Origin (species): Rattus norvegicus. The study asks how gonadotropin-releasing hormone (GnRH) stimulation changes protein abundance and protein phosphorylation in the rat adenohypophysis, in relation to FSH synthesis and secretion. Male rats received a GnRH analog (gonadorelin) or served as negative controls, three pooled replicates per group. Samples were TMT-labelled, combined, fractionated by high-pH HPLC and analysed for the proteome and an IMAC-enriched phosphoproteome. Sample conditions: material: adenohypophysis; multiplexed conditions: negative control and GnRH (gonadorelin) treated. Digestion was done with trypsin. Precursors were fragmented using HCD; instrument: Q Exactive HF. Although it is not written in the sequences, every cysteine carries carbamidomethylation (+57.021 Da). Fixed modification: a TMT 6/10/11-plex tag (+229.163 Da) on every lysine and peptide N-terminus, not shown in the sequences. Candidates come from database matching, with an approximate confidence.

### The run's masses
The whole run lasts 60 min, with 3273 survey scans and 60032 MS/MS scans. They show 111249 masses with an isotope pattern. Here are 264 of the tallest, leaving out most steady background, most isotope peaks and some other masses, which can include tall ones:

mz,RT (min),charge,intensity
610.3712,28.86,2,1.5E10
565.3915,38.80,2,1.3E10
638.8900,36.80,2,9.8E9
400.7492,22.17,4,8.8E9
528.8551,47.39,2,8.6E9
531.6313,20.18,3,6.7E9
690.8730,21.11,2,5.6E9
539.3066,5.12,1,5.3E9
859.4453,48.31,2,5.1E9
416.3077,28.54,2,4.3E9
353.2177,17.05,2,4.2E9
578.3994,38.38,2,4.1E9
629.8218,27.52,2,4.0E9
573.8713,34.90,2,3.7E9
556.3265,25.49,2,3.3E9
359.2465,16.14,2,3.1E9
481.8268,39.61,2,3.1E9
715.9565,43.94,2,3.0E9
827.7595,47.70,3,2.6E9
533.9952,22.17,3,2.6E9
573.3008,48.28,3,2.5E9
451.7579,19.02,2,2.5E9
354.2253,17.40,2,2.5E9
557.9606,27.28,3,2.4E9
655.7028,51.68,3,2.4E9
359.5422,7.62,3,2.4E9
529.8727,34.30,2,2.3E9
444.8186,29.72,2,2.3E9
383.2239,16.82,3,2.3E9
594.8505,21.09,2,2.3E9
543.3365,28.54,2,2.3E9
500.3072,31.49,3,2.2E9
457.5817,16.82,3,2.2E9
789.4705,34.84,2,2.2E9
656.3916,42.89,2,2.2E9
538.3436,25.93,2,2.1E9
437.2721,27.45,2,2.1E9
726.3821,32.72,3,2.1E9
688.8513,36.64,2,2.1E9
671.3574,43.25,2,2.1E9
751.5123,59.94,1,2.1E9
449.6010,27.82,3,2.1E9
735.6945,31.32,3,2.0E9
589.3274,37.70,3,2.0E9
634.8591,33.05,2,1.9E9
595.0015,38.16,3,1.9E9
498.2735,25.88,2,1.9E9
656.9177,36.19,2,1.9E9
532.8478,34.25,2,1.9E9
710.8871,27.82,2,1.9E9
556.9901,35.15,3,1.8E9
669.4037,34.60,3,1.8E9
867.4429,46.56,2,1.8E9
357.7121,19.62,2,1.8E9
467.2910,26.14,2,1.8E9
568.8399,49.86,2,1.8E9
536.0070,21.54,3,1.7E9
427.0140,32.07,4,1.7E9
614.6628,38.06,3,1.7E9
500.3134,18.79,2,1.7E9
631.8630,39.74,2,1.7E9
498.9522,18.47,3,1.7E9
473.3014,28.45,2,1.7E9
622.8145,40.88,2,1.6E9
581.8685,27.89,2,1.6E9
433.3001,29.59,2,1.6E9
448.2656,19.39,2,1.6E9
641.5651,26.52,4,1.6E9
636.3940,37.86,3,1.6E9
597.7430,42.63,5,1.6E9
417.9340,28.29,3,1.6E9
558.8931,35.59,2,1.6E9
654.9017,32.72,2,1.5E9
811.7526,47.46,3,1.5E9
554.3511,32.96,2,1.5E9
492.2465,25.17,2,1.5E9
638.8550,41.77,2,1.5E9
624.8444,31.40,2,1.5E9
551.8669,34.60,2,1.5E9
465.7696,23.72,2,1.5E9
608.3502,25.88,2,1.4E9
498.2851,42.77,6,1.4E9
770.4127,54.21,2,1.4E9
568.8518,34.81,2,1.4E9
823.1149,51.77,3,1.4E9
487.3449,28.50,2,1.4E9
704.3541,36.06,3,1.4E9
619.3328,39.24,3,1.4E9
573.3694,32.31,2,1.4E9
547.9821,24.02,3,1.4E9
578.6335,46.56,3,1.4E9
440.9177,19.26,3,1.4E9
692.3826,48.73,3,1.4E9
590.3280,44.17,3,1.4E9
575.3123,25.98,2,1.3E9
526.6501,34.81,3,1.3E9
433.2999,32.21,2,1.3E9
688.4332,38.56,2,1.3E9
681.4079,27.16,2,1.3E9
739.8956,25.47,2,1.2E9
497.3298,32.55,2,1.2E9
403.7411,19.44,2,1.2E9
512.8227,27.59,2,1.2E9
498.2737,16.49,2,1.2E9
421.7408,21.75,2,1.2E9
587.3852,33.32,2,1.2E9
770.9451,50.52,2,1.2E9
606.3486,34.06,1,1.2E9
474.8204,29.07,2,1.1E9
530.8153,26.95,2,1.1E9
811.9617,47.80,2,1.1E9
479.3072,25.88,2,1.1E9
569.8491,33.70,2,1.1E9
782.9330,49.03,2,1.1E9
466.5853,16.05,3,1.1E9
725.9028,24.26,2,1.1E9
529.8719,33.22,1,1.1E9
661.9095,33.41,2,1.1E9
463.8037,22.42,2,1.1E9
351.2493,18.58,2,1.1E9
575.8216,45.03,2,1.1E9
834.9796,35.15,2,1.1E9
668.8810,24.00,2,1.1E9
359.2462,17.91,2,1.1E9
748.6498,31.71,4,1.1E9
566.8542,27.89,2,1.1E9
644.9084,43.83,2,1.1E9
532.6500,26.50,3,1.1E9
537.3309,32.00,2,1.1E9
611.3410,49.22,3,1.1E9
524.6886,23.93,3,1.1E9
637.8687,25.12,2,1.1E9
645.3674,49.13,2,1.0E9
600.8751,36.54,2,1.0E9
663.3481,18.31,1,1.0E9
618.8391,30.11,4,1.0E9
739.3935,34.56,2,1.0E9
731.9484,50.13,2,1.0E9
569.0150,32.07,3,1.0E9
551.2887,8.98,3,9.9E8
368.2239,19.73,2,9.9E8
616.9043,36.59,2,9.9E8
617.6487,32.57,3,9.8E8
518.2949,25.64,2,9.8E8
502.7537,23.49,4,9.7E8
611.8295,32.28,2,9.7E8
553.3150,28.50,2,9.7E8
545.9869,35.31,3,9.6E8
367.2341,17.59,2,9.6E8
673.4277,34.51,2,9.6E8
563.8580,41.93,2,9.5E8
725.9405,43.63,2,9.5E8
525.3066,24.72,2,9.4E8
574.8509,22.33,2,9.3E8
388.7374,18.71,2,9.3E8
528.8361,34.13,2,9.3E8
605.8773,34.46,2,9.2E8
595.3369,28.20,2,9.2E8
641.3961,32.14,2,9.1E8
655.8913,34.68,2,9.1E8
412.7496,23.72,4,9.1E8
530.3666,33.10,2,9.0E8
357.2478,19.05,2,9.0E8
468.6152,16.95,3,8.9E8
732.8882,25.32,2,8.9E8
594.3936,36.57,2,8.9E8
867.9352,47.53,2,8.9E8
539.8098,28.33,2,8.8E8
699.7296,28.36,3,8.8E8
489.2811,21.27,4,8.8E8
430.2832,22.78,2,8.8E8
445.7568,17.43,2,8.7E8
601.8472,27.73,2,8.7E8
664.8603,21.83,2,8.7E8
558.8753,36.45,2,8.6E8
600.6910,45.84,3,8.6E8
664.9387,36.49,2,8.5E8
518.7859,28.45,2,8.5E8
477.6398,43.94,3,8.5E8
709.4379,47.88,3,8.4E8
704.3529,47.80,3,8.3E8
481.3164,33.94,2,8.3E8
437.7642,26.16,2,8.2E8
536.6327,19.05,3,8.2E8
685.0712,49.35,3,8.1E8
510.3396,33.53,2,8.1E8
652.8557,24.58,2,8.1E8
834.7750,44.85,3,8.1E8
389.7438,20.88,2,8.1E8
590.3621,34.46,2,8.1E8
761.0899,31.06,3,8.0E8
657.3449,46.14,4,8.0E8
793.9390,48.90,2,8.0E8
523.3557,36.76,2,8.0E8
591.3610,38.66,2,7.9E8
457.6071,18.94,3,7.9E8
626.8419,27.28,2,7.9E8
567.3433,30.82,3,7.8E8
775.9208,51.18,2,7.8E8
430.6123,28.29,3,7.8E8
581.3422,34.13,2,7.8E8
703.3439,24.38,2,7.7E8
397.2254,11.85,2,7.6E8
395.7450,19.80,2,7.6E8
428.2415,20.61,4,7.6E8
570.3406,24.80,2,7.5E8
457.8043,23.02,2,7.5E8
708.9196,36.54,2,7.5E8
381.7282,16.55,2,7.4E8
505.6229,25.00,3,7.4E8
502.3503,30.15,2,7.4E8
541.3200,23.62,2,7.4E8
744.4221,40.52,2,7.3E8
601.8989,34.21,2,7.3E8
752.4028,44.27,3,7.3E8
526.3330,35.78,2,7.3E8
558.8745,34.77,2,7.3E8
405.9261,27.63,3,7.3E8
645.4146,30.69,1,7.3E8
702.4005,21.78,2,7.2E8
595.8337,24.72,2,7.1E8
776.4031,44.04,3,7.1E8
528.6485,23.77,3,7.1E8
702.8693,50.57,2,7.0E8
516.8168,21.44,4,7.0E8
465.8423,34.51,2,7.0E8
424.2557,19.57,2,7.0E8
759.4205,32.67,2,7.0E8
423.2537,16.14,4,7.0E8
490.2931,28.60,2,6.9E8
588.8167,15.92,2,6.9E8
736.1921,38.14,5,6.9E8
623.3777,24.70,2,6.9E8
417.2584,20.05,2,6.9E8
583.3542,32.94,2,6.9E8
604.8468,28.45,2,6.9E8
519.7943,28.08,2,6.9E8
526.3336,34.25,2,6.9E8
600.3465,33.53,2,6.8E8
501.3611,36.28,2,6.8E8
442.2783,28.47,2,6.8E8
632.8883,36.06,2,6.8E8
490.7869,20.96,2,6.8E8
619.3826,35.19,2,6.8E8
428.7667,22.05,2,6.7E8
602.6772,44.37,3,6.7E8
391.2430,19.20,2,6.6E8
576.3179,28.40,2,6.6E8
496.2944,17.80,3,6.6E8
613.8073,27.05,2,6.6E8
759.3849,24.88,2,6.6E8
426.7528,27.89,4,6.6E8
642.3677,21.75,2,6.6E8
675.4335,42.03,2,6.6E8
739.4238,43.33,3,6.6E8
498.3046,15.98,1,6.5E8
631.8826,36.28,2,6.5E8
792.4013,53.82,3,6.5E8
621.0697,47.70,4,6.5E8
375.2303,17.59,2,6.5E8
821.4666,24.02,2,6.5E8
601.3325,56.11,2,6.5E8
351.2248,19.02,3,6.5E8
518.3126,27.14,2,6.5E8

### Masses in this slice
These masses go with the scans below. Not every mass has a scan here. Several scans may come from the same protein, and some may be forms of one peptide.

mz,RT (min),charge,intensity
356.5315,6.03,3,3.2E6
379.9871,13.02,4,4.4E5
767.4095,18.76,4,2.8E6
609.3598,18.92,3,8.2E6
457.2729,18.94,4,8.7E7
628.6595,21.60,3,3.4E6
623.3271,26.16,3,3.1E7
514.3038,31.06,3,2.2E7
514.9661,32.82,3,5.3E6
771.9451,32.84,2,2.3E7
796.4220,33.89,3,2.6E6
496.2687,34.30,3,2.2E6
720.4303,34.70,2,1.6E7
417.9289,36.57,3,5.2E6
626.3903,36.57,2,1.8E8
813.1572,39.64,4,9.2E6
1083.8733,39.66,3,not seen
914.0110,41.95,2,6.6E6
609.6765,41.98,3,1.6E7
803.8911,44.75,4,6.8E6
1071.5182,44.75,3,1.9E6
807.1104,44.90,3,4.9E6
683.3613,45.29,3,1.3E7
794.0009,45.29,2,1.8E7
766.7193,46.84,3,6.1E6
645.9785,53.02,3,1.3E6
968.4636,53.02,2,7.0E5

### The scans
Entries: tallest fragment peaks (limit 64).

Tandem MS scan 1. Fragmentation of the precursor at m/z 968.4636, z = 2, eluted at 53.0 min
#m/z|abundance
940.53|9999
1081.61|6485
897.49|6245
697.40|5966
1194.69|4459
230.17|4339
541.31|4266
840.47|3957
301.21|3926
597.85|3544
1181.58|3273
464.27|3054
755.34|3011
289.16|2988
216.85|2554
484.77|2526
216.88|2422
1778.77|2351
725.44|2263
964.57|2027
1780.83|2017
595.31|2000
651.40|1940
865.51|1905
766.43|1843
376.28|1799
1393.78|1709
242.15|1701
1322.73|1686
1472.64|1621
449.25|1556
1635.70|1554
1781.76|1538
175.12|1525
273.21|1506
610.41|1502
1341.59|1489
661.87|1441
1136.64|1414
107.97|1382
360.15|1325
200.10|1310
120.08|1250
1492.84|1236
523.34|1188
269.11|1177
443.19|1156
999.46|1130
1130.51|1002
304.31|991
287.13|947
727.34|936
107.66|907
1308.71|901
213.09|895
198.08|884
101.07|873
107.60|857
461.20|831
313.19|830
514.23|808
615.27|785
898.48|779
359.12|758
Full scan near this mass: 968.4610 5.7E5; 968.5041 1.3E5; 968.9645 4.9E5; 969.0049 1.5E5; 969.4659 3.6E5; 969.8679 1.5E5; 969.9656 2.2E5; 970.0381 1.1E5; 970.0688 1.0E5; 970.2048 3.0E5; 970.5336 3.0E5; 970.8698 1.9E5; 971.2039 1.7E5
Hits:
  AYMCPFMQFIEGGR	almost certain
Protein: SEC24 homolog D, COPII coat complex component (ENSRNOG00000070921, A0A8I6AII2)
Peak identities: y1 = 175.12 | y3 = 289.16 | y10 = 1181.58 | y11 = 1341.59 | y12 = 1472.64 | y13 = 1635.70 | b1 = 301.21 | b2 = 464.27 | b3 = 595.31 | b4 = 755.34 | b6 = 999.46 | b7 = 1130.51 | a1 = 273.21 | a4 = 727.34 | immonium Q = 101.07 | immonium F = 120.08 | cleaved tag = 230.17

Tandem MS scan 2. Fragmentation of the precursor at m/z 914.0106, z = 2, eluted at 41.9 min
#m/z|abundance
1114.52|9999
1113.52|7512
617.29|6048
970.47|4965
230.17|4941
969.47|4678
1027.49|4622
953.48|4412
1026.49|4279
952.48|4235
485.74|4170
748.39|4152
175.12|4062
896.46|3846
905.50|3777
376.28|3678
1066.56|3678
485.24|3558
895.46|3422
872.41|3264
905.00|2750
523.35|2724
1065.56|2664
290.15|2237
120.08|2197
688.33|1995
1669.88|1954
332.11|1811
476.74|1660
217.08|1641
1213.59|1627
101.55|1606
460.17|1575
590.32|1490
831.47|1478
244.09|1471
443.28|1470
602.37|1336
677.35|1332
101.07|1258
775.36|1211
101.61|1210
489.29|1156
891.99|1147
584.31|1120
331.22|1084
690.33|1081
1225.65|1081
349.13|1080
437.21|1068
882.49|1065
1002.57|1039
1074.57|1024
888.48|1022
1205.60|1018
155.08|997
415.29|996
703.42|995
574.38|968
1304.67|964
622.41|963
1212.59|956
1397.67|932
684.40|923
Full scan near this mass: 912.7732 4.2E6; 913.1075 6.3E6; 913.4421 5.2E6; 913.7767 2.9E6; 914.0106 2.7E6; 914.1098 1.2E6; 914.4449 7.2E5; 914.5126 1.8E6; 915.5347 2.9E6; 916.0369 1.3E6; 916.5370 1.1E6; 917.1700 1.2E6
Hits:
  TGTLTQNEMVFK	almost certain
Protein: Phospholipid-transporting ATPase (Atp9a, A0A8I6GI47)
Peak identities: y1 = 376.28 | y2 = 523.35 | y3 = 622.41 | y5 = 882.49 | y8 = 1225.65 | b1 = 331.22 | b3 = 489.29 | b4 = 602.37 | b5 = 703.42 | b6 = 831.47 | b8 = 1074.57 | b9 = 1205.60 | b10 = 1304.67 | a4 = 574.38 | prec-H2O++ = 905.00 | prec-NH3++ = 905.50 | immonium Q = 101.07 | immonium F = 120.08 | cleaved tag = 230.17
Apparently also in the isolation window: NVM[Oxidation]SAFGLTDDQVSGPPSAPTEDR, 3+, precursor 912.77. Ions: y1 = 175.12 | y2 = 290.15 | b2 = 443.28 | b3 = 590.32 | y5 = 617.29 | b4 = 677.35 | y6 = 688.33 | b5 = 748.39 | y7 = 775.36 | y8 = 872.41 | b6 = 895.46 | b7 = 952.48 | y9 = 969.47 | y10 = 1026.49 | b8 = 1065.56 | y11 = 1113.52 | y12 = 1212.59

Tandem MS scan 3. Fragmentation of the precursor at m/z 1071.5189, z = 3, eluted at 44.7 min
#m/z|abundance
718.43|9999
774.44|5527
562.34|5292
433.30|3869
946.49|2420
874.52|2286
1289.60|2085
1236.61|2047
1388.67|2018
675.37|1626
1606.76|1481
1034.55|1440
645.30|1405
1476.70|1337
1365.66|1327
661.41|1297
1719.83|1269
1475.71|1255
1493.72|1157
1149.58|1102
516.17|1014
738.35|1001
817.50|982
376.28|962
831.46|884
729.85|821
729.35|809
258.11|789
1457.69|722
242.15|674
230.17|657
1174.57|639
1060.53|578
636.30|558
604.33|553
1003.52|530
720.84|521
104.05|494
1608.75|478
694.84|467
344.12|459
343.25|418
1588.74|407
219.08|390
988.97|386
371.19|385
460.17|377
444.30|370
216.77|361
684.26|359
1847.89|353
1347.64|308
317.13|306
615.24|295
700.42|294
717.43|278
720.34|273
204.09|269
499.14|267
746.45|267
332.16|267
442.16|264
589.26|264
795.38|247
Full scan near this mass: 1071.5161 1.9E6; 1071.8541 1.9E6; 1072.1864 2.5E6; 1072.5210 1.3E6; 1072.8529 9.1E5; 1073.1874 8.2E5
Hits:
  LTCAVGDGGNDVSMIQESDCGVGVEGK	almost certain
Protein: Phospholipid-transporting ATPase (Atp9a, A0A8I6GI47)
Peak identities: y1 = 376.28 | y2 = 433.30 | y3 = 562.34 | y4 = 661.41 | y5 = 718.43 | y6 = 817.50 | y7 = 874.52 | y8 = 1034.55 | y9 = 1149.58 | y10 = 1236.61 | y11 = 1365.66 | y12 = 1493.72 | b1 = 343.25 | b2 = 444.30 | b3 = 604.33 | b4 = 675.37 | b5 = 774.44 | b6 = 831.46 | b7 = 946.49 | b8 = 1003.52 | b9 = 1060.53 | b10 = 1174.57 | b11 = 1289.60 | b12 = 1388.67 | b13 = 1475.71 | b14 = 1606.76 | b15 = 1719.83 | b16 = 1847.89 | y5-H2O = 700.42 | y11-H2O = 1347.64 | y12-NH3 = 1476.70 | y12-H2O++ = 738.35 | b13-H2O = 1457.69 | b14-H2O = 1588.74 | a5 = 746.45 | int SM = 219.08 | int IQ = 242.15 | int QE = 258.11 | int CGV = 317.13 | int SMI = 332.16 | int DGGN = 344.12 | int IQE = 371.19 | int QESD = 460.17 | immonium M = 104.05 | cleaved tag = 230.17

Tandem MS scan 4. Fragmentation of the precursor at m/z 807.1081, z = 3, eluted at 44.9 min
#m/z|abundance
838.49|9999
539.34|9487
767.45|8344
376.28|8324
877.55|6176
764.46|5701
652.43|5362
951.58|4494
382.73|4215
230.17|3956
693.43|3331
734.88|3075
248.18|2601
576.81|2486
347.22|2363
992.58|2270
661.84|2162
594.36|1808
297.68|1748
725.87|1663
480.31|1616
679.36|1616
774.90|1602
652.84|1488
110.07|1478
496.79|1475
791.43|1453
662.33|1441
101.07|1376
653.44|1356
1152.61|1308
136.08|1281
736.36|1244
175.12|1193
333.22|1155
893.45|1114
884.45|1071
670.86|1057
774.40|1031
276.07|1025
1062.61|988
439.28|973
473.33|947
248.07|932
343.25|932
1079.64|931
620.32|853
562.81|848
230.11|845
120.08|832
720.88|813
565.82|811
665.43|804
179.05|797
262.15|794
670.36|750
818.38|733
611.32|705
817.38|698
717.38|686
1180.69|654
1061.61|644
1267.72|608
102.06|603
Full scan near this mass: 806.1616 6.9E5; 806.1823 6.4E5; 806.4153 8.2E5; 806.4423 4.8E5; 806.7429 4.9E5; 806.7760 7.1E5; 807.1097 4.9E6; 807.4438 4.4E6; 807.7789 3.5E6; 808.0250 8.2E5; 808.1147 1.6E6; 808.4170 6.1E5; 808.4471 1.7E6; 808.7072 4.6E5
Hits:
  IHNVALN[Deamidated]CSTQLADLYK	almost certain
Protein: SEC24 homolog D, COPII coat complex component (ENSRNOG00000070921, A0A8I6AII2)
Peak identities: y1 = 376.28 | y2 = 539.34 | y3 = 652.43 | y4 = 767.45 | y5 = 838.49 | y6 = 951.58 | y7 = 1079.64 | y8 = 1180.69 | y9 = 1267.72 | b1 = 343.25 | b2 = 480.31 | b3 = 594.36 | b3++ = 297.68 | b4 = 693.43 | b4++ = 347.22 | b5 = 764.46 | b5++ = 382.73 | b6 = 877.55 | b6++ = 439.28 | b7 = 992.58 | b7++ = 496.79 | b8 = 1152.61 | b8++ = 576.81 | b9++ = 620.32 | b11++ = 734.88 | b12++ = 791.43 | b14++ = 884.45 | y7-NH3 = 1062.61 | b9-H2O++ = 611.32 | b10-H2O++ = 661.84 | b10-NH3++ = 662.33 | b11-H2O++ = 725.87 | a4 = 665.43 | int TQ = 230.11 | int CS = 248.07 | int N[Deamidated]C = 276.07 | immonium Q = 101.07 | immonium H = 110.07 | immonium Y = 136.08 | cleaved tag = 230.17

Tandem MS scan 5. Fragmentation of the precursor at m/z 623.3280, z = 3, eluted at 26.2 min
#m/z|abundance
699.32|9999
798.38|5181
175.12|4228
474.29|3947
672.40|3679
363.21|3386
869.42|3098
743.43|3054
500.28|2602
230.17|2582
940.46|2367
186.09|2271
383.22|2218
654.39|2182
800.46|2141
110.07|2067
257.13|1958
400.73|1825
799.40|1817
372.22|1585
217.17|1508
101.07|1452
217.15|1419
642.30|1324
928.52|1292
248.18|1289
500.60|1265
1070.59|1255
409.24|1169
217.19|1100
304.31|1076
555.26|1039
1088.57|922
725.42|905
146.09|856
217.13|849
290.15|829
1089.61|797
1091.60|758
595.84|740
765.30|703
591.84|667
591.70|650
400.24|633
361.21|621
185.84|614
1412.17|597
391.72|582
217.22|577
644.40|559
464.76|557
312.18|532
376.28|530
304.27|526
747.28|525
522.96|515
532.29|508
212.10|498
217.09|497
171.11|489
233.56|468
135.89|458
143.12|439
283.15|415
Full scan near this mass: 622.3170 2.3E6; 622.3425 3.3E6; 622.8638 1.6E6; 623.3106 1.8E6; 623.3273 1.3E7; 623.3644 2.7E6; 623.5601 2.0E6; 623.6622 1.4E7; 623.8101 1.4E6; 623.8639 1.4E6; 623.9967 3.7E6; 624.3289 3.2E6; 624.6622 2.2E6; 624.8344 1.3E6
Hits:
  MLPTAGQAAVGSGDAHR	almost certain
Protein: Isoform 2 of Plakophilin-2 (Pkp2, F1M7L9-2)
Peak identities: y1 = 175.12 | y2 = 312.18 | y3 = 383.22 | y5 = 555.26 | y6 = 642.30 | y7 = 699.32 | y8 = 798.38 | y9 = 869.42 | y10 = 940.46 | b1 = 361.21 | b2 = 474.29 | b4 = 672.40 | b5 = 743.43 | b6 = 800.46 | b7 = 928.52 | b9 = 1070.59 | b4-H2O = 654.39 | b5-H2O = 725.42 | a4 = 644.40 | int AV-CO = 143.12 | int AV = 171.11 | int GQ = 186.09 | int AGQ = 257.13 | immonium Q = 101.07 | immonium H = 110.07 | cleaved tag = 230.17

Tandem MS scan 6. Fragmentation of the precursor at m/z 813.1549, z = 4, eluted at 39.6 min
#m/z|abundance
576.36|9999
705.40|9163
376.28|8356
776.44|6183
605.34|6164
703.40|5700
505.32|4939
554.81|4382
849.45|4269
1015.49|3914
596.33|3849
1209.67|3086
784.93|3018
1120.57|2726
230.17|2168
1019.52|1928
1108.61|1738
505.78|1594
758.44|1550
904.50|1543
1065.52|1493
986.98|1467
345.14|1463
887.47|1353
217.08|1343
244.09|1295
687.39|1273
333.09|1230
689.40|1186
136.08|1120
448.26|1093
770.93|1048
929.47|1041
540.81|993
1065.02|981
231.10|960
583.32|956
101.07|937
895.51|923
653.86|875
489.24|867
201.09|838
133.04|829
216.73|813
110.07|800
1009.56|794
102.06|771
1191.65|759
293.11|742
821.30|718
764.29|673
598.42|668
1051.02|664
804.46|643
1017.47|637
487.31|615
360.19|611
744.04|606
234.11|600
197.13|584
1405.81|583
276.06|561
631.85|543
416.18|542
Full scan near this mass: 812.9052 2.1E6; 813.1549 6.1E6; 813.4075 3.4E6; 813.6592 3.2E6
Hits:
  AIALCHNVTPVYECN[Deamidated]GVTDQAEAEK via the M+1 peak	highly likely
Protein: Phospholipid-transporting ATPase (Atp9a, A0A8I6GI47)
Peak identities: y1 = 376.28 | y2 = 505.32 | y3 = 576.36 | y4 = 705.40 | y5 = 776.44 | y6 = 904.50 | y7 = 1019.52 | y8 = 1120.57 | b4 = 598.42 | b5 = 758.44 | b6 = 895.51 | b6++ = 448.26 | b8 = 1108.61 | b8++ = 554.81 | b9 = 1209.67 | b9++ = 605.34 | b10++ = 653.86 | b11++ = 703.40 | b12++ = 784.93 | b13++ = 849.45 | b14++ = 929.47 | b15++ = 986.98 | b16++ = 1015.49 | b17++ = 1065.02 | y2-H2O = 487.31 | y4-H2O = 687.39 | y6-NH3 = 887.47 | b9-H2O = 1191.65 | b9-H2O++ = 596.33 | int PV = 197.13 | int AE = 201.09 | int TD = 217.08 | int DQ = 244.09 | int CN[Deamidated] = 276.06 | int YE = 293.11 | int CN[Deamidated]G = 333.09 | int TDQ = 345.14 | int PVY = 360.19 | int TDQA = 416.18 | int PVYE = 489.24 | immonium Q = 101.07 | immonium E = 102.06 | immonium H = 110.07 | immonium C(cam) = 133.04 | immonium Y = 136.08 | cleaved tag = 230.17 | b17++ isotope = 1065.52

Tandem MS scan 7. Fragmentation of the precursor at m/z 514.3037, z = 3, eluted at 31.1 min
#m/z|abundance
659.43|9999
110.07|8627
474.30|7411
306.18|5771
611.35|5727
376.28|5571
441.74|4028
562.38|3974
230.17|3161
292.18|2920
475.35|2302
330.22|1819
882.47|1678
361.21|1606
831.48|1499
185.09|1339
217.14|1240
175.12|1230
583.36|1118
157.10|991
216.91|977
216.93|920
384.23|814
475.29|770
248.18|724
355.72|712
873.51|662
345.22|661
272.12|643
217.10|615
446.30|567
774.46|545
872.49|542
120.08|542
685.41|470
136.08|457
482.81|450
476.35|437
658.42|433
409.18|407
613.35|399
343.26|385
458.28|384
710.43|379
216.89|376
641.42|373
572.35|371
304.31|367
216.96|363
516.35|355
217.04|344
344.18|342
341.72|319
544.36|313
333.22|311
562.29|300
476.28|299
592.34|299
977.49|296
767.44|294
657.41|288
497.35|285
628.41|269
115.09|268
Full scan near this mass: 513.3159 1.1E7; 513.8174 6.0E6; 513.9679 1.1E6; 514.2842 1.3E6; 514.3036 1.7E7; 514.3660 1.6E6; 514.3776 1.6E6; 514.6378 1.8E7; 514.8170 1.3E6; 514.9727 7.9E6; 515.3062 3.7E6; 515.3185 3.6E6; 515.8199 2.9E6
Hits:
  MLHVGDPSVK	almost certain
Protein: Isoform 2 of Plakophilin-2 (Pkp2, F1M7L9-2) (or a close relative)
Peak identities: y1 = 376.28 | y2 = 475.35 | y3 = 562.38 | y4 = 659.43 | y4++ = 330.22 | y5 = 774.46 | y6 = 831.48 | b1 = 361.21 | b2 = 474.30 | b3 = 611.35 | b3++ = 306.18 | b4 = 710.43 | b4++ = 355.72 | b5 = 767.44 | b5++ = 384.23 | b6 = 882.47 | b6++ = 441.74 | y3-H2O = 544.36 | y4-H2O = 641.42 | a1 = 333.22 | a2 = 446.30 | a3 = 583.36 | int VG = 157.10 | int PS = 185.09 | int VGD = 272.12 | int HVGD = 409.18 | immonium H = 110.07 | cleaved tag = 230.17

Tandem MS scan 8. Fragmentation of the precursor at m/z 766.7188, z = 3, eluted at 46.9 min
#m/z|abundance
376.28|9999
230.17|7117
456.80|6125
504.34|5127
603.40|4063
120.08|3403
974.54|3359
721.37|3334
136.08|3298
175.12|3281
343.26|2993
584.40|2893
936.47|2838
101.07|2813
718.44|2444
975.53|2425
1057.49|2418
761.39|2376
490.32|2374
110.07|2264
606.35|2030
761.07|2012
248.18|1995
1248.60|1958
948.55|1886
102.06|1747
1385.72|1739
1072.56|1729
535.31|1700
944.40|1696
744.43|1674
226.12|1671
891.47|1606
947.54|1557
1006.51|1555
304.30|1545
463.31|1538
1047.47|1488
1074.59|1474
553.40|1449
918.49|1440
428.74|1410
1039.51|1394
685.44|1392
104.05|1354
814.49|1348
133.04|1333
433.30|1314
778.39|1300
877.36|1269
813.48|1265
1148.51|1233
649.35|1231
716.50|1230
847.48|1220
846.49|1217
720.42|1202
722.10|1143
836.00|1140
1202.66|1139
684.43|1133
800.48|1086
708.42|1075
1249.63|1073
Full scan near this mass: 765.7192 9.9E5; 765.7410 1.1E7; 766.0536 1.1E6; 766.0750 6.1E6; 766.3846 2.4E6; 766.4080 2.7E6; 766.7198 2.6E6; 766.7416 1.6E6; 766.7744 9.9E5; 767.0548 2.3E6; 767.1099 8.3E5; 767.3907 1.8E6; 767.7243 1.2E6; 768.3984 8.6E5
Hits:
  SAFADSQLGNADLEMTLER via the M+1 peak	highly likely
Protein: Isoform 2 of Plakophilin-2 (Pkp2, F1M7L9-2)
Peak identities: y1 = 175.12 | y6 = 778.39 | y11 = 1248.60 | b3 = 535.31 | b4 = 606.35 | b5 = 721.37 | b7 = 936.47 | immonium Q = 101.07 | immonium E = 102.06 | immonium M = 104.05 | immonium F = 120.08 | cleaved tag = 230.17

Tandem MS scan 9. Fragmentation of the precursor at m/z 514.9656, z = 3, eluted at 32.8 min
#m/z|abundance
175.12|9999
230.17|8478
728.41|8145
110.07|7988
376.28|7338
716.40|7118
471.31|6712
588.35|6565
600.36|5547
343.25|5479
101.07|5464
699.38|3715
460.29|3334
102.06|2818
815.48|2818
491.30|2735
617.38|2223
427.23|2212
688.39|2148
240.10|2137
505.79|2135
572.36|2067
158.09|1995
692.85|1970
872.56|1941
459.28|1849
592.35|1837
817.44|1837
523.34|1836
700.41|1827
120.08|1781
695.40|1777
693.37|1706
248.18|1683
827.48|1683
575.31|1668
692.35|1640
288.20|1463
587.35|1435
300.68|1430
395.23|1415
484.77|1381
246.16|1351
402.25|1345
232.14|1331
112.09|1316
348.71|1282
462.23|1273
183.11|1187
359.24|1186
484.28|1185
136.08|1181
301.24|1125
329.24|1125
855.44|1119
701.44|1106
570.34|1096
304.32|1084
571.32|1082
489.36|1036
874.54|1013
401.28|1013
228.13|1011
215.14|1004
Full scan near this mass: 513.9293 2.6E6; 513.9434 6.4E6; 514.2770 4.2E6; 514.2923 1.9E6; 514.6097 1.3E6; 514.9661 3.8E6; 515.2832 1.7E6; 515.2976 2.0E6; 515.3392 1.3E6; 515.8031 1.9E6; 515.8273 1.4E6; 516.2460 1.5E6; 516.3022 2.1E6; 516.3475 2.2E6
Hits:
  IQEQVQQTLAR	almost certain
Protein: Isoform 2 of Plakophilin-2 (Pkp2, F1M7L9-2) (or a close relative)
Peak identities: y1 = 175.12 | y2 = 246.16 | y3 = 359.24 | y4 = 460.29 | y5 = 588.35 | y6 = 716.40 | y7 = 815.48 | b1 = 343.25 | b2 = 471.31 | b3 = 600.36 | b4 = 728.41 | b5 = 827.48 | y1-NH3 = 158.09 | y5-H2O = 570.34 | y5-NH3 = 571.32 | y6-NH3 = 699.38 | a3 = 572.36 | int TL = 215.14 | int QV = 228.13 | immonium Q = 101.07 | immonium E = 102.06 | immonium R-NH3 = 112.09 | cleaved tag = 230.17

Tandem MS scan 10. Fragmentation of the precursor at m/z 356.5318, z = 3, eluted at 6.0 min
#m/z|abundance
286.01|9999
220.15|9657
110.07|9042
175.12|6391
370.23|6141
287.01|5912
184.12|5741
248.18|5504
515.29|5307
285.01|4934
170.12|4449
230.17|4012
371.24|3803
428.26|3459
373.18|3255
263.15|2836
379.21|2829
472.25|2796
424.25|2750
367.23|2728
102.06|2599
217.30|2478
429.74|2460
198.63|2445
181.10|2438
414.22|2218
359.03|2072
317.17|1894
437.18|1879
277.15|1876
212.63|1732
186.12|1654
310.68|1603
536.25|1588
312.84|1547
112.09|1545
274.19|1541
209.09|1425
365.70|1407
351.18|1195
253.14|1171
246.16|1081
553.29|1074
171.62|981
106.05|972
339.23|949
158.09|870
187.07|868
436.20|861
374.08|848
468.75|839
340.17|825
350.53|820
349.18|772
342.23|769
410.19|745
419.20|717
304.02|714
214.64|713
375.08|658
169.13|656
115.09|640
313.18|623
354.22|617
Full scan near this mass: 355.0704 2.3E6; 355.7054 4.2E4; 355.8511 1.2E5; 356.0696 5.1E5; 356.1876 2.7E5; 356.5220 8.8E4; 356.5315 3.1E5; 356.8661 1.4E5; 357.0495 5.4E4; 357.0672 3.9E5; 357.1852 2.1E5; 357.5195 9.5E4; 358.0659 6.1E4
Hits:
  HGESGPVR	almost certain
Protein: SEC24 homolog D, COPII coat complex component (ENSRNOG00000070921, A0A8I6AII2)
Peak identities: y1 = 175.12 | y2 = 274.19 | y3 = 371.24 | y3++ = 186.12 | y4 = 428.26 | y4++ = 214.64 | y5 = 515.29 | y7++ = 351.18 | b1 = 367.23 | b1++ = 184.12 | b2 = 424.25 | b2++ = 212.63 | b3 = 553.29 | b3++ = 277.15 | b5++ = 349.18 | y1-NH3 = 158.09 | y3-NH3 = 354.22 | b5-H2O++ = 340.17 | a1 = 339.23 | prec-H2O+++ = 350.53 | immonium E = 102.06 | immonium H = 110.07 | immonium R-NH3 = 112.09 | cleaved tag = 230.17

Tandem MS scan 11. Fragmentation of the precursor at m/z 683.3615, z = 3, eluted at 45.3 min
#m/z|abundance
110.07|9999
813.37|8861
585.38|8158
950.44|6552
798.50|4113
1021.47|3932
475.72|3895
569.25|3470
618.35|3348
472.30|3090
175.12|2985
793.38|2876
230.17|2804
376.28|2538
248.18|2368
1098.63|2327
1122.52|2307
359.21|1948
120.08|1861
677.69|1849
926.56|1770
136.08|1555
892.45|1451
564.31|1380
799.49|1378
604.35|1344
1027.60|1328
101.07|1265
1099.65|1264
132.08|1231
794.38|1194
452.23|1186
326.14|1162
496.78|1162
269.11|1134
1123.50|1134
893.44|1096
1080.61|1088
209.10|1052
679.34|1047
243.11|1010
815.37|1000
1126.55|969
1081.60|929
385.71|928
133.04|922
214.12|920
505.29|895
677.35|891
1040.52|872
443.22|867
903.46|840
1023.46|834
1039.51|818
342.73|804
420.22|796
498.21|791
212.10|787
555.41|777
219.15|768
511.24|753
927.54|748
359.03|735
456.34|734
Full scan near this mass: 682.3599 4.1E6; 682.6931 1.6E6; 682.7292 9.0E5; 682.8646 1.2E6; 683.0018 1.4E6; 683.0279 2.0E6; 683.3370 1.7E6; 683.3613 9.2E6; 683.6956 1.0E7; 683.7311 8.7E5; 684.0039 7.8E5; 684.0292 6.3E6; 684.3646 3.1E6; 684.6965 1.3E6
Hits:
  EILVNQTAHMLACYR	almost certain
Protein: SEC24 homolog D, COPII coat complex component (ENSRNOG00000070921, A0A8I6AII2)
Peak identities: y1 = 175.12 | y3 = 498.21 | y4 = 569.25 | y6 = 813.37 | y7 = 950.44 | y7++ = 475.72 | y8 = 1021.47 | y8++ = 511.24 | y9 = 1122.52 | b1 = 359.21 | b2 = 472.30 | b3 = 585.38 | b5 = 798.50 | b6 = 926.56 | b7 = 1027.60 | b8 = 1098.63 | b9++ = 618.35 | b8-NH3 = 1081.60 | prec-H2O+++ = 677.35 | prec-NH3+++ = 677.69 | int AH = 209.10 | int VN = 214.12 | int NQ = 243.11 | int HM = 269.11 | int VNQT = 443.22 | immonium Q = 101.07 | immonium H = 110.07 | immonium C(cam) = 133.04 | immonium Y = 136.08 | cleaved tag = 230.17

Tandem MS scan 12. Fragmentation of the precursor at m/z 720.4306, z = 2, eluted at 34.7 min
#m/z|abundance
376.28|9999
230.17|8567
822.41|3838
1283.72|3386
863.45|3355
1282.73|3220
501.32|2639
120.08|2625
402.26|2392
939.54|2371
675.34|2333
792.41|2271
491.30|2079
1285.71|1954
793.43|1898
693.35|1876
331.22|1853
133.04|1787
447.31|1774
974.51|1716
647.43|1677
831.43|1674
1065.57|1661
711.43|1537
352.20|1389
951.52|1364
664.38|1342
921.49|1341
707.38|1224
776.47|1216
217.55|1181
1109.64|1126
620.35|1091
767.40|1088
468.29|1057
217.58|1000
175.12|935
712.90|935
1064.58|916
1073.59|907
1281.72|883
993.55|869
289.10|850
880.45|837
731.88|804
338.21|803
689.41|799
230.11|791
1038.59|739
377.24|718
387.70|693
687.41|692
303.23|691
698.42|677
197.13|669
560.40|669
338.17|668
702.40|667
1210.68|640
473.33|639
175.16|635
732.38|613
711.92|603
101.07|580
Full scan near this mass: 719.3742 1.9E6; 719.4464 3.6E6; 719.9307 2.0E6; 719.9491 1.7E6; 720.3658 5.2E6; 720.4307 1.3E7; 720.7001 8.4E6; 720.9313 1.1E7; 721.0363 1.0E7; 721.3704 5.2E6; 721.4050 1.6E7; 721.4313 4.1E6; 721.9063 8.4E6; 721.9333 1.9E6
Hits:
  TAVYESLAK	almost certain
Protein: SEC24 homolog D, COPII coat complex component (ENSRNOG00000070921, A0A8I6AII2)
Peak identities: y1 = 376.28 | y2 = 447.31 | y3 = 560.40 | y4 = 647.43 | y5 = 776.47 | y6 = 939.54 | y7 = 1038.59 | y8 = 1109.64 | b1 = 331.22 | b2 = 402.26 | b3 = 501.32 | b4 = 664.38 | b5 = 793.43 | b6 = 880.45 | b7 = 993.55 | b8 = 1064.58 | a1 = 303.23 | a3 = 473.33 | prec-H2O++ = 711.43 | prec-NH3++ = 711.92 | cleaved tag = 230.17

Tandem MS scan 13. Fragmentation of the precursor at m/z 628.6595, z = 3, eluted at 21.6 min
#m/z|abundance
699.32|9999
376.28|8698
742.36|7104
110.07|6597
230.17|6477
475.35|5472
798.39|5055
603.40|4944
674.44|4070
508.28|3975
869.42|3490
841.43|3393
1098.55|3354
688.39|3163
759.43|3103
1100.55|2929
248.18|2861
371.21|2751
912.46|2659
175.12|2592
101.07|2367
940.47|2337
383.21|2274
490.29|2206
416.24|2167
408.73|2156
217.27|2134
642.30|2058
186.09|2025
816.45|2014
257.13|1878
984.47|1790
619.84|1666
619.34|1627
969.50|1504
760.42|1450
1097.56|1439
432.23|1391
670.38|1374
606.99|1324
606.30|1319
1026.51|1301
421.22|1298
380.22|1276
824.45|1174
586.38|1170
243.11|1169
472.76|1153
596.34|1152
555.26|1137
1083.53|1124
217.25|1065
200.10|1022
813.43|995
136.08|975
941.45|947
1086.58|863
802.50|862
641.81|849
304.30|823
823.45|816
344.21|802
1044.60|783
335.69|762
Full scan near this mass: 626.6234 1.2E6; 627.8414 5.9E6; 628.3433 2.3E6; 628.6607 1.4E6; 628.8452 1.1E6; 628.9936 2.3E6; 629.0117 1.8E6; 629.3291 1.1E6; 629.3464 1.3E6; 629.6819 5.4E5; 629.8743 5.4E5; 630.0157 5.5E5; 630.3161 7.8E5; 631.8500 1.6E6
Compared with scan 5, this peptide measures about 15.99 Da heavier. Shared peaks include that scan's y1, y3, y5, y6, y7, y8, y9 and y10. Moved by the same mass: scan 5's b2 to 490.29, b4 to 688.39, b5 to 759.43, b6 to 816.45, b9 to 1086.58.
Hits:
  M[Oxidation]LPTAGQAAVGSGDAHR	almost certain
Protein: Isoform 2 of Plakophilin-2 (Pkp2, F1M7L9-2)
Peak identities: y1 = 175.12 | y3 = 383.21 | y5 = 555.26 | y6 = 642.30 | y7 = 699.32 | y8 = 798.39 | y9 = 869.42 | y10 = 940.47 | b2 = 490.29 | b4 = 688.39 | b5 = 759.43 | b6 = 816.45 | b9 = 1086.58 | b4-H2O = 670.38 | int AGQ = 257.13 | immonium Q = 101.07 | immonium H = 110.07 | cleaved tag = 230.17

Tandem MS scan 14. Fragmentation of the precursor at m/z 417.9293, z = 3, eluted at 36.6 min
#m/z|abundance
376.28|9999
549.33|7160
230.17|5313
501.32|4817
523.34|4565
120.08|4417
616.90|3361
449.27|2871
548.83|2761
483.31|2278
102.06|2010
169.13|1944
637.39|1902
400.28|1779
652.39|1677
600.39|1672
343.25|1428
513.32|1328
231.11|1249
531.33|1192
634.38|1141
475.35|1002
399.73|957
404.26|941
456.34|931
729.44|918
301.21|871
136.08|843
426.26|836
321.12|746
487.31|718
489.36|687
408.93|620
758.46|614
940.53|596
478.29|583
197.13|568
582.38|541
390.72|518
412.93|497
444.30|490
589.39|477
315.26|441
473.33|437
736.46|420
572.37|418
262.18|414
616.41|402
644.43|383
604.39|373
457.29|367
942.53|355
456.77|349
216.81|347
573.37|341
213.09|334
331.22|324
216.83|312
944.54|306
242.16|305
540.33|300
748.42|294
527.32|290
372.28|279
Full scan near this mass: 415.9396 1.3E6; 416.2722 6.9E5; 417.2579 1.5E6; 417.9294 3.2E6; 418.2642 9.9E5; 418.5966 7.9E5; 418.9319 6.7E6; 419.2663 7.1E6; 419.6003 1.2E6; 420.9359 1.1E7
Hits:
  AVTVEFK	almost certain
Protein: SEC24 homolog D, COPII coat complex component (ENSRNOG00000070921, A0A8I6AII2)
Peak identities: y1 = 376.28 | y2 = 523.34 | y2++ = 262.18 | y3 = 652.39 | b1 = 301.21 | b2 = 400.28 | b3 = 501.32 | b4 = 600.39 | b5 = 729.44 | y3-H2O = 634.38 | b3-H2O = 483.31 | b4-H2O = 582.38 | a2 = 372.28 | a3 = 473.33 | immonium E = 102.06 | immonium F = 120.08 | cleaved tag = 230.17

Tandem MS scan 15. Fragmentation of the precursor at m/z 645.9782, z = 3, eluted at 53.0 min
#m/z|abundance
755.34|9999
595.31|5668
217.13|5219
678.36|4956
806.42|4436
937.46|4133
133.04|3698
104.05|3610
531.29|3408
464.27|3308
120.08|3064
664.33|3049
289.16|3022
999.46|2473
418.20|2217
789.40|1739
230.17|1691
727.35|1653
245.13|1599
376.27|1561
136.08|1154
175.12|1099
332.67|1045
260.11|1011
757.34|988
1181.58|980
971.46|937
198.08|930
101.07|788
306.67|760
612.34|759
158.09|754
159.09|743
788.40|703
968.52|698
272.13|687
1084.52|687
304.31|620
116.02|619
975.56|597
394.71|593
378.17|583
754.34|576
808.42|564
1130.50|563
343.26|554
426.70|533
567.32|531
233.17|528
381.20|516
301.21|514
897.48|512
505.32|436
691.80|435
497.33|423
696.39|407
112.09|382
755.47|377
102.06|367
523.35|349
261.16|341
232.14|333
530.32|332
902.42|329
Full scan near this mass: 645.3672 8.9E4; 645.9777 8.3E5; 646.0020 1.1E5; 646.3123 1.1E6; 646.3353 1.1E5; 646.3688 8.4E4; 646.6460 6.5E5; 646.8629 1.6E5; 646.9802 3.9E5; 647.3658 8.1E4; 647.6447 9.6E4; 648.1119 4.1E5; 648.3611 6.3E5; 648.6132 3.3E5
Same neutral mass as scan 1, at another charge and at about the same time. Recurring here: scan 1's b2, b3, b4, b6, b7, y1, y3 and y10.
Hits:
  AYMCPFMQFIEGGR	almost certain
Protein: SEC24 homolog D, COPII coat complex component (ENSRNOG00000070921, A0A8I6AII2)
Peak identities: y1 = 175.12 | y2 = 232.14 | y3 = 289.16 | y4 = 418.20 | y5 = 531.29 | y6 = 678.36 | y7 = 806.42 | y8 = 937.46 | y9 = 1084.52 | y10 = 1181.58 | b1 = 301.21 | b2 = 464.27 | b3 = 595.31 | b4 = 755.34 | b6 = 999.46 | b7 = 1130.50 | y1-NH3 = 158.09 | y3-NH3 = 272.13 | y7-H2O = 788.40 | y7-NH3 = 789.40 | y7-H2O++ = 394.71 | a3 = 567.32 | a4 = 727.35 | int PF-CO = 217.13 | int FI-CO = 233.17 | int PF = 245.13 | int MQ = 260.11 | int FI = 261.16 | immonium Q = 101.07 | immonium E = 102.06 | immonium M = 104.05 | immonium R-NH3 = 112.09 | immonium F = 120.08 | immonium C(cam) = 133.04 | immonium Y = 136.08 | cleaved tag = 230.17

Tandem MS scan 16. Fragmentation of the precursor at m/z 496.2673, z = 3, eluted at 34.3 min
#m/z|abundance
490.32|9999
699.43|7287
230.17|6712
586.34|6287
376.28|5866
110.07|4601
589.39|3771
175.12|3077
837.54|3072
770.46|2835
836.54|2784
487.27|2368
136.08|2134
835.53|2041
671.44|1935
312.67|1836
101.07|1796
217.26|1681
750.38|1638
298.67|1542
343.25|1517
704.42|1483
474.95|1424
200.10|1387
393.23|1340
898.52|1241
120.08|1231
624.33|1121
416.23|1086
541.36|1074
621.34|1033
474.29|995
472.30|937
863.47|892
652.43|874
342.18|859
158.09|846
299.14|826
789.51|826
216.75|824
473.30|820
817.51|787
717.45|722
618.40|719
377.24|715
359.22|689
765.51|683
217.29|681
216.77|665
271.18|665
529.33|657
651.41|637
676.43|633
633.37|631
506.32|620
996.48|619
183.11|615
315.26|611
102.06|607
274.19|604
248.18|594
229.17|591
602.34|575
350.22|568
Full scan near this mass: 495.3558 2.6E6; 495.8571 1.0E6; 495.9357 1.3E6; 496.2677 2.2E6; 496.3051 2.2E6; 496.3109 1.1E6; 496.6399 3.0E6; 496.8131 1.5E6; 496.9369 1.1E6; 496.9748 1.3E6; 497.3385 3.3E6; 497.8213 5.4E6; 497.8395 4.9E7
Hits:
  GEAHLELN[Deamidated]AFR	almost certain
Protein: Phospholipid-transporting ATPase (Atp9a, A0A8I6GI47)
Peak identities: y1 = 175.12 | y3 = 393.23 | y5 = 621.34 | y6 = 750.38 | y7 = 863.47 | b2 = 416.23 | b3 = 487.27 | b4 = 624.33 | b4++ = 312.67 | y1-NH3 = 158.09 | immonium E = 102.06 | immonium H = 110.07 | immonium F = 120.08 | cleaved tag = 230.17

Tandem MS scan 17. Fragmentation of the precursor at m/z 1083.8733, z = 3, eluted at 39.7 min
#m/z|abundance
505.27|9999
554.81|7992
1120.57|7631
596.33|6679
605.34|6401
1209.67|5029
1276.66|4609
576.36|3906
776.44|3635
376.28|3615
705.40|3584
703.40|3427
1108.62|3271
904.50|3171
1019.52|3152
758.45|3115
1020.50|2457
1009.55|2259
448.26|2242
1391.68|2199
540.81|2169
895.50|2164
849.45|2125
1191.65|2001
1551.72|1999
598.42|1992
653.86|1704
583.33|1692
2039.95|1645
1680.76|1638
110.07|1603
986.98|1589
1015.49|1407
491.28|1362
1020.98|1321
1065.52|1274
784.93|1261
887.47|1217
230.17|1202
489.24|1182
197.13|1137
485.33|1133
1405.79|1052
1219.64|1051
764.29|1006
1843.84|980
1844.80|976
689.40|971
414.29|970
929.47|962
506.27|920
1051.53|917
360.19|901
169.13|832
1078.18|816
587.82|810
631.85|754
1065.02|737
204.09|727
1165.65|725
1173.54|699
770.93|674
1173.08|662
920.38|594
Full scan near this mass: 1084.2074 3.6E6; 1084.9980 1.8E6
Hits:
  AIALCHNVTPVYECN[Deamidated]GVTDQAEAEK via the M+1 peak	highly likely
Protein: Phospholipid-transporting ATPase (Atp9a, A0A8I6GI47)
Peak identities: y1 = 376.28 | y3 = 576.36 | y4 = 705.40 | y5 = 776.44 | y6 = 904.50 | y7 = 1019.52 | y8 = 1120.57 | y9 = 1219.64 | y10 = 1276.66 | y11 = 1391.68 | y12 = 1551.72 | y13 = 1680.76 | y14 = 1843.84 | y16 = 2039.95 | b2 = 414.29 | b3 = 485.33 | b4 = 598.42 | b5 = 758.45 | b6 = 895.50 | b6++ = 448.26 | b7 = 1009.55 | b8 = 1108.62 | b8++ = 554.81 | b9 = 1209.67 | b9++ = 605.34 | b10++ = 653.86 | b11 = 1405.79 | b11++ = 703.40 | b12++ = 784.93 | b13++ = 849.45 | b14++ = 929.47 | b15++ = 986.98 | b16++ = 1015.49 | b17++ = 1065.02 | y6-NH3 = 887.47 | b9-H2O = 1191.65 | b9-H2O++ = 596.33 | int PV-CO = 169.13 | int PV = 197.13 | int PVY = 360.19 | int PVYE = 489.24 | int PVYECN[Deamidated] = 764.29 | immonium H = 110.07 | cleaved tag = 230.17 | b17++ isotope = 1065.52

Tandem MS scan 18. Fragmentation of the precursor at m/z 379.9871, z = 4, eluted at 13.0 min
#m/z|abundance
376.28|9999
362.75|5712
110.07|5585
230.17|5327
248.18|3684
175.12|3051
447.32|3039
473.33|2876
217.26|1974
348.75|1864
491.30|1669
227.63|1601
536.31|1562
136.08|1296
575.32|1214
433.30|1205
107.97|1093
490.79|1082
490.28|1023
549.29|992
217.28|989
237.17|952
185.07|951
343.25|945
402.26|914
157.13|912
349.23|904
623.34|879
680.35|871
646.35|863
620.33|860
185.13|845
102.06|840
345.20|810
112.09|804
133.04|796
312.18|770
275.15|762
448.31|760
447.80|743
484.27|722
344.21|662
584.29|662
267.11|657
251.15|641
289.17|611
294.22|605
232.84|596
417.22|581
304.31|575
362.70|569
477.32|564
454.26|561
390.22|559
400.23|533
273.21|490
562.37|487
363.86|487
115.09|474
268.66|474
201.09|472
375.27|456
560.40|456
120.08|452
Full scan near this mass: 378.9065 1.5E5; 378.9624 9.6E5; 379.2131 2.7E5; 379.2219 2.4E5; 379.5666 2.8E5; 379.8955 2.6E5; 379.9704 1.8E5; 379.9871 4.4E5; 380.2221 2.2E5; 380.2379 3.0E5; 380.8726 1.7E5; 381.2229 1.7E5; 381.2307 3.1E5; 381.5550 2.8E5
Hits:
  KHIGSCK	almost certain
Protein: Adenosine 5'-monophosphoramidase HINT3 (Hint3, Q8K3P7)
Peak identities: y1 = 376.28 | y2 = 536.31 | y2++ = 268.66 | y3 = 623.34 | y4 = 680.35 | b1++ = 294.22 | b2++ = 362.75 | b4++ = 447.80 | immonium H = 110.07 | immonium C(cam) = 133.04 | cleaved tag = 230.17

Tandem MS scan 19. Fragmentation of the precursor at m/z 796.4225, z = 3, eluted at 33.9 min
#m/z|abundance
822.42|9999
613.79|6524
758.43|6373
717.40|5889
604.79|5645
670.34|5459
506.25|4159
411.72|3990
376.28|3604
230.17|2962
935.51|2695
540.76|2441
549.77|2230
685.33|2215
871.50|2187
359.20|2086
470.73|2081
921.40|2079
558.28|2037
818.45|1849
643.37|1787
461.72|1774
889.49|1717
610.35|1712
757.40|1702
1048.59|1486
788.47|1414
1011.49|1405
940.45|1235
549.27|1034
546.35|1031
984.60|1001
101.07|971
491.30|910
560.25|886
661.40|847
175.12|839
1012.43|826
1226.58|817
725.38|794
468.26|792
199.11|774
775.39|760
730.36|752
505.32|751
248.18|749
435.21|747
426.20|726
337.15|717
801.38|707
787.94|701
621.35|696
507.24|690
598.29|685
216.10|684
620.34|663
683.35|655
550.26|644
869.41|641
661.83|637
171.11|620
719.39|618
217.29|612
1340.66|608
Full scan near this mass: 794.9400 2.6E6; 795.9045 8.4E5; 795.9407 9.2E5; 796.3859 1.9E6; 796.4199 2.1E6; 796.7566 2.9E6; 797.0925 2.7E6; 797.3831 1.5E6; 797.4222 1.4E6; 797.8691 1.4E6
Hits:
  HCASPSAASQLILPDSM[Oxidation]K	almost certain
Protein: SEC24 homolog D, COPII coat complex component (ENSRNOG00000070921, A0A8I6AII2)
Peak identities: y1 = 376.28 | y3 = 610.35 | y5 = 822.42 | y5++ = 411.72 | y6 = 935.51 | y6++ = 468.26 | y7 = 1048.59 | b3 = 598.29 | b4 = 685.33 | b6++ = 435.21 | b7 = 940.45 | b7++ = 470.73 | b8 = 1011.49 | b8++ = 506.25 | b9++ = 549.77 | b10 = 1226.58 | b10++ = 613.79 | b11++ = 670.34 | y3-CH4SO = 546.35 | y5-CH4SO = 758.43 | y6-CH4SO = 871.50 | y7-CH4SO = 984.60 | b6-H2O++ = 426.20 | b7-H2O++ = 461.72 | b9-H2O++ = 540.76 | b10-H2O++ = 604.79 | b11-NH3++ = 661.83 | int SQ = 216.10 | immonium Q = 101.07 | cleaved tag = 230.17

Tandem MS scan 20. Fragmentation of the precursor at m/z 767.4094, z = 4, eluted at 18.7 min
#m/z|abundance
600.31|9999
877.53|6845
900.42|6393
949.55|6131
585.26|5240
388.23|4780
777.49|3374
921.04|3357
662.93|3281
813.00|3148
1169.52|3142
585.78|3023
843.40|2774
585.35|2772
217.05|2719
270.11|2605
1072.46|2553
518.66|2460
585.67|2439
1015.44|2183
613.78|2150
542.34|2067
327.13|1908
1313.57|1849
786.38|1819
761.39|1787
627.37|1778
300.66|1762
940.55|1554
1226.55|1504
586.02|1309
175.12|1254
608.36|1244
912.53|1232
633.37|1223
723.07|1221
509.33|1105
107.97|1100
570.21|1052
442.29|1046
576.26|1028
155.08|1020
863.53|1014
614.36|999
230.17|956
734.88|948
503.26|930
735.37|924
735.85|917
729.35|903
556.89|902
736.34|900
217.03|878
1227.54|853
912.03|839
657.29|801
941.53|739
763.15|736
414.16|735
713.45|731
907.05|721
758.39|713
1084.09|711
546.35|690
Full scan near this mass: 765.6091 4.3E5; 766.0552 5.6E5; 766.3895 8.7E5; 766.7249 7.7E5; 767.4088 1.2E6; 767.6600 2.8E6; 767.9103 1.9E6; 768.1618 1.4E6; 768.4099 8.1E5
Hits:
  KKPAPDTQAESGPGDGGGEPDGGVR	almost certain
Protein: La ribonucleoprotein 1, translational regulator (Larp1, A0A8I6GJC3)
Peak identities: y1 = 175.12 | y4 = 388.23 | y5 = 503.26 | y6 = 600.31 | y6++ = 300.66 | y7 = 729.35 | y8 = 786.38 | y9 = 843.40 | y10 = 900.42 | y11 = 1015.44 | y12 = 1072.46 | y13 = 1169.52 | y13++ = 585.26 | y14 = 1226.55 | y14++ = 613.78 | y15 = 1313.57 | y15++ = 657.29 | b4++ = 556.89 | b6++ = 662.93 | b6+++ = 442.29 | b7++ = 713.45 | b8++ = 777.49 | b8+++ = 518.66 | b9++ = 813.00 | b9+++ = 542.34 | b10++ = 877.53 | b10+++ = 585.35 | b11++ = 921.04 | b11+++ = 614.36 | b12++ = 949.55 | b12+++ = 633.37 | b15++ = 1084.09 | b15+++ = 723.07 | y13-H2O++ = 576.26 | b11-H2O++ = 912.03 | b11-NH3++ = 912.53 | b12-H2O++ = 940.55 | prec-NH3++++ = 763.15 | int GP = 155.08 | int PGD = 270.11 | int GPGD = 327.13 | cleaved tag = 230.17

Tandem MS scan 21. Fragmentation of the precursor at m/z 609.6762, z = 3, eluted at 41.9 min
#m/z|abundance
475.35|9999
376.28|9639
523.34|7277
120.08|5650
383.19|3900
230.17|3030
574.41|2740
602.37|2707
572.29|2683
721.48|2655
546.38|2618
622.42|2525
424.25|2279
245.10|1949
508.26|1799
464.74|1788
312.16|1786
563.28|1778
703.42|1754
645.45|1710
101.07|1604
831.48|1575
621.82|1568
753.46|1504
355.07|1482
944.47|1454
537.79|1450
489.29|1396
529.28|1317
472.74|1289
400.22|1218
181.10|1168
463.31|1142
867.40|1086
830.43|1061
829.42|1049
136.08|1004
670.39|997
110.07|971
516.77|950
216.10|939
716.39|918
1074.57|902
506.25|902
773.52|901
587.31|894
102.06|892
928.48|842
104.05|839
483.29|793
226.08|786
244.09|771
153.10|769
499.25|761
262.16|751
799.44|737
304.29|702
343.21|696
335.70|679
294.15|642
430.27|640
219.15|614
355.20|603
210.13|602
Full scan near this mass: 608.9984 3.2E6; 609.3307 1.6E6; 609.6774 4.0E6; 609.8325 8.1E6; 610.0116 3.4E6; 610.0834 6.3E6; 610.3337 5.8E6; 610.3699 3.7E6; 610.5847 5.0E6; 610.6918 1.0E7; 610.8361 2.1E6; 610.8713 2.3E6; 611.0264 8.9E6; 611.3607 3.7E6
The same neutral mass as scan 2, in a different charge state and at about the same time. The peaks in common include that scan's b3, b4, b5, b6, b8, y1, y2 and y3.
Hits:
  TGTLTQNEMVFK	almost certain
Protein: Phospholipid-transporting ATPase (Atp9a, A0A8I6GI47)
Peak identities: y1 = 376.28 | y2 = 523.34 | y3 = 622.42 | y4 = 753.46 | b3 = 489.29 | b4 = 602.37 | b5 = 703.42 | b6 = 831.48 | b8 = 1074.57 | b7-NH3 = 928.48 | immonium Q = 101.07 | immonium E = 102.06 | immonium M = 104.05 | immonium F = 120.08 | cleaved tag = 230.17
Apparently also in the isolation window: GHVFEESQVAGTPM[Oxidation]FVVK, 4+, precursor 609.83. Ions: b2 = 424.25 | y2 = 475.35 | y3 = 574.41 | b4 = 670.39 | y4 = 721.48 | b5 = 799.44

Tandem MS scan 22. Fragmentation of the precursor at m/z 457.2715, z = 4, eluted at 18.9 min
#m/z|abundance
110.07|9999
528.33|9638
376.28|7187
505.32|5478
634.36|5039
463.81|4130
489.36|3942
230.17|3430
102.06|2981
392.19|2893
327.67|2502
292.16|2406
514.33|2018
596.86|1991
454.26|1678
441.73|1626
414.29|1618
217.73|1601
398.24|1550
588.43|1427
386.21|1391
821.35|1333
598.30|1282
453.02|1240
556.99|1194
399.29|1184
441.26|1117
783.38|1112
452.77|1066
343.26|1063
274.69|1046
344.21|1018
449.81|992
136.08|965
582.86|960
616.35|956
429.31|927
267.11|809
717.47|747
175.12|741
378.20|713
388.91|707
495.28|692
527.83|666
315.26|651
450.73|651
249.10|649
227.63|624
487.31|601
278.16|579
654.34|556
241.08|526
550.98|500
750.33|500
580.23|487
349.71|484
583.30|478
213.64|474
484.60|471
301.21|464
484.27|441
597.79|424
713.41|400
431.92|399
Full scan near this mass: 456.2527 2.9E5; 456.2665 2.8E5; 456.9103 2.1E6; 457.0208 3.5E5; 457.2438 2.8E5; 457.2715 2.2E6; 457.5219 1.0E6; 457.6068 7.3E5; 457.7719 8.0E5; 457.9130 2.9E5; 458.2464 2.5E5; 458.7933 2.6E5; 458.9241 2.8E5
Hits:
  LPKEEHEEK	almost certain
Protein: SEC24 homolog D, COPII coat complex component (ENSRNOG00000070921, A0A8I6AII2)
Peak identities: y1 = 376.28 | y2 = 505.32 | y3 = 634.36 | y4++ = 386.21 | y5++ = 450.73 | y8+++ = 495.28 | b1 = 343.26 | b3++ = 399.29 | b4++ = 463.81 | b5++ = 528.33 | b6++ = 596.86 | b6+++ = 398.24 | b7+++ = 441.26 | b8+++ = 484.27 | y2-H2O = 487.31 | y3-H2O = 616.35 | y5-H2O++ = 441.73 | a1 = 315.26 | prec-H2O++++ = 452.77 | int EH-H2O = 249.10 | int EH = 267.11 | int PKEE = 713.41 | immonium E = 102.06 | immonium H = 110.07 | cleaved tag = 230.17 | prec-H2O++++ isotope = 453.02 | b8+++ isotope = 484.60

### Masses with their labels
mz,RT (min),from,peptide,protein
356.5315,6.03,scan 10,HGESGPVR,"SEC24 homolog D, COPII coat complex component (A0A8I6AII2)"
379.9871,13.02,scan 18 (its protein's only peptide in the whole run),KHIGSCK,Hint3 (rests on one peptide)
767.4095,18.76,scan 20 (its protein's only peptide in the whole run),KKPAPDTQAESGPGDGGGEPDGGVR,Larp1 (rests on one peptide)
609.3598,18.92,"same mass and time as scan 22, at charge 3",LPKEEHEEK,"SEC24 homolog D, COPII coat complex component (A0A8I6AII2)"
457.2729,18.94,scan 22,LPKEEHEEK,"SEC24 homolog D, COPII coat complex component (A0A8I6AII2)"
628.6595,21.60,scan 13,M[Oxidation]LPTAGQAAVGSGDAHR,Pkp2
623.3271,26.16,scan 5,MLPTAGQAAVGSGDAHR,Pkp2
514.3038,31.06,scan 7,MLHVGDPSVK,Pkp2 (or a close relative)
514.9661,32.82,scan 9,IQEQVQQTLAR,Pkp2 (or a close relative)
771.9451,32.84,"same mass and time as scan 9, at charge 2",IQEQVQQTLAR,Pkp2 (or a close relative)
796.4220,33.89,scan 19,HCASPSAASQLILPDSM[Oxidation]K,"SEC24 homolog D, COPII coat complex component (A0A8I6AII2)"
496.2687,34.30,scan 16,GEAHLELN[Deamidated]AFR,Atp9a
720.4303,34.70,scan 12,TAVYESLAK,"SEC24 homolog D, COPII coat complex component (A0A8I6AII2)"
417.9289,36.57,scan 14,AVTVEFK,"SEC24 homolog D, COPII coat complex component (A0A8I6AII2)"
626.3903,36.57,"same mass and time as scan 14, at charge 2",AVTVEFK,"SEC24 homolog D, COPII coat complex component (A0A8I6AII2)"
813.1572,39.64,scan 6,AIALCHNVTPVYECN[Deamidated]GVTDQAEAEK via the M+1 peak,Atp9a
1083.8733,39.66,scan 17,AIALCHNVTPVYECN[Deamidated]GVTDQAEAEK via the M+1 peak,Atp9a
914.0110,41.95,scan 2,TGTLTQNEMVFK,Atp9a
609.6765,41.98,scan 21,TGTLTQNEMVFK,Atp9a
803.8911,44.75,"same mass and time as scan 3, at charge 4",LTCAVGDGGNDVSMIQESDCGVGVEGK,Atp9a
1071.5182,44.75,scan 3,LTCAVGDGGNDVSMIQESDCGVGVEGK,Atp9a
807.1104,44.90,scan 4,IHNVALN[Deamidated]CSTQLADLYK,"SEC24 homolog D, COPII coat complex component (A0A8I6AII2)"
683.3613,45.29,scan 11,EILVNQTAHMLACYR,"SEC24 homolog D, COPII coat complex component (A0A8I6AII2)"
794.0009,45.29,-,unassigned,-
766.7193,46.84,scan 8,SAFADSQLGNADLEMTLER via the M+1 peak,Pkp2
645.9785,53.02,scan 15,AYMCPFMQFIEGGR,"SEC24 homolog D, COPII coat complex component (A0A8I6AII2)"
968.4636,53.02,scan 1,AYMCPFMQFIEGGR,"SEC24 homolog D, COPII coat complex component (A0A8I6AII2)"

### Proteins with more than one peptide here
- Scans 1, 4, 10, 11, 12, 14, 15, 19 and 22: 8 peptides of SEC24 homolog D, COPII coat complex component (ENSRNOG00000070921, A0A8I6AII2). These scans cover residues 375-382, 388-401, 492-500, 635-643, 746-752, 782-798, 827-841 and 843-860 of its 1052 residues.
- Scans 2, 3, 6, 16, 17 and 21: 4 peptides of Phospholipid-transporting ATPase (Atp9a, A0A8I6GI47). These scans cover residues 451-462, 520-544, 768-778 and 837-863 of its 1105 residues.
- Scans 5, 7, 8, 9 and 13: 4 peptides of Isoform 2 of Plakophilin-2 (Pkp2, F1M7L9-2). These scans cover residues 56-66, 276-292, 295-313 and 651-660 of its 795 residues. 2 of the peptides could also come from a close relative.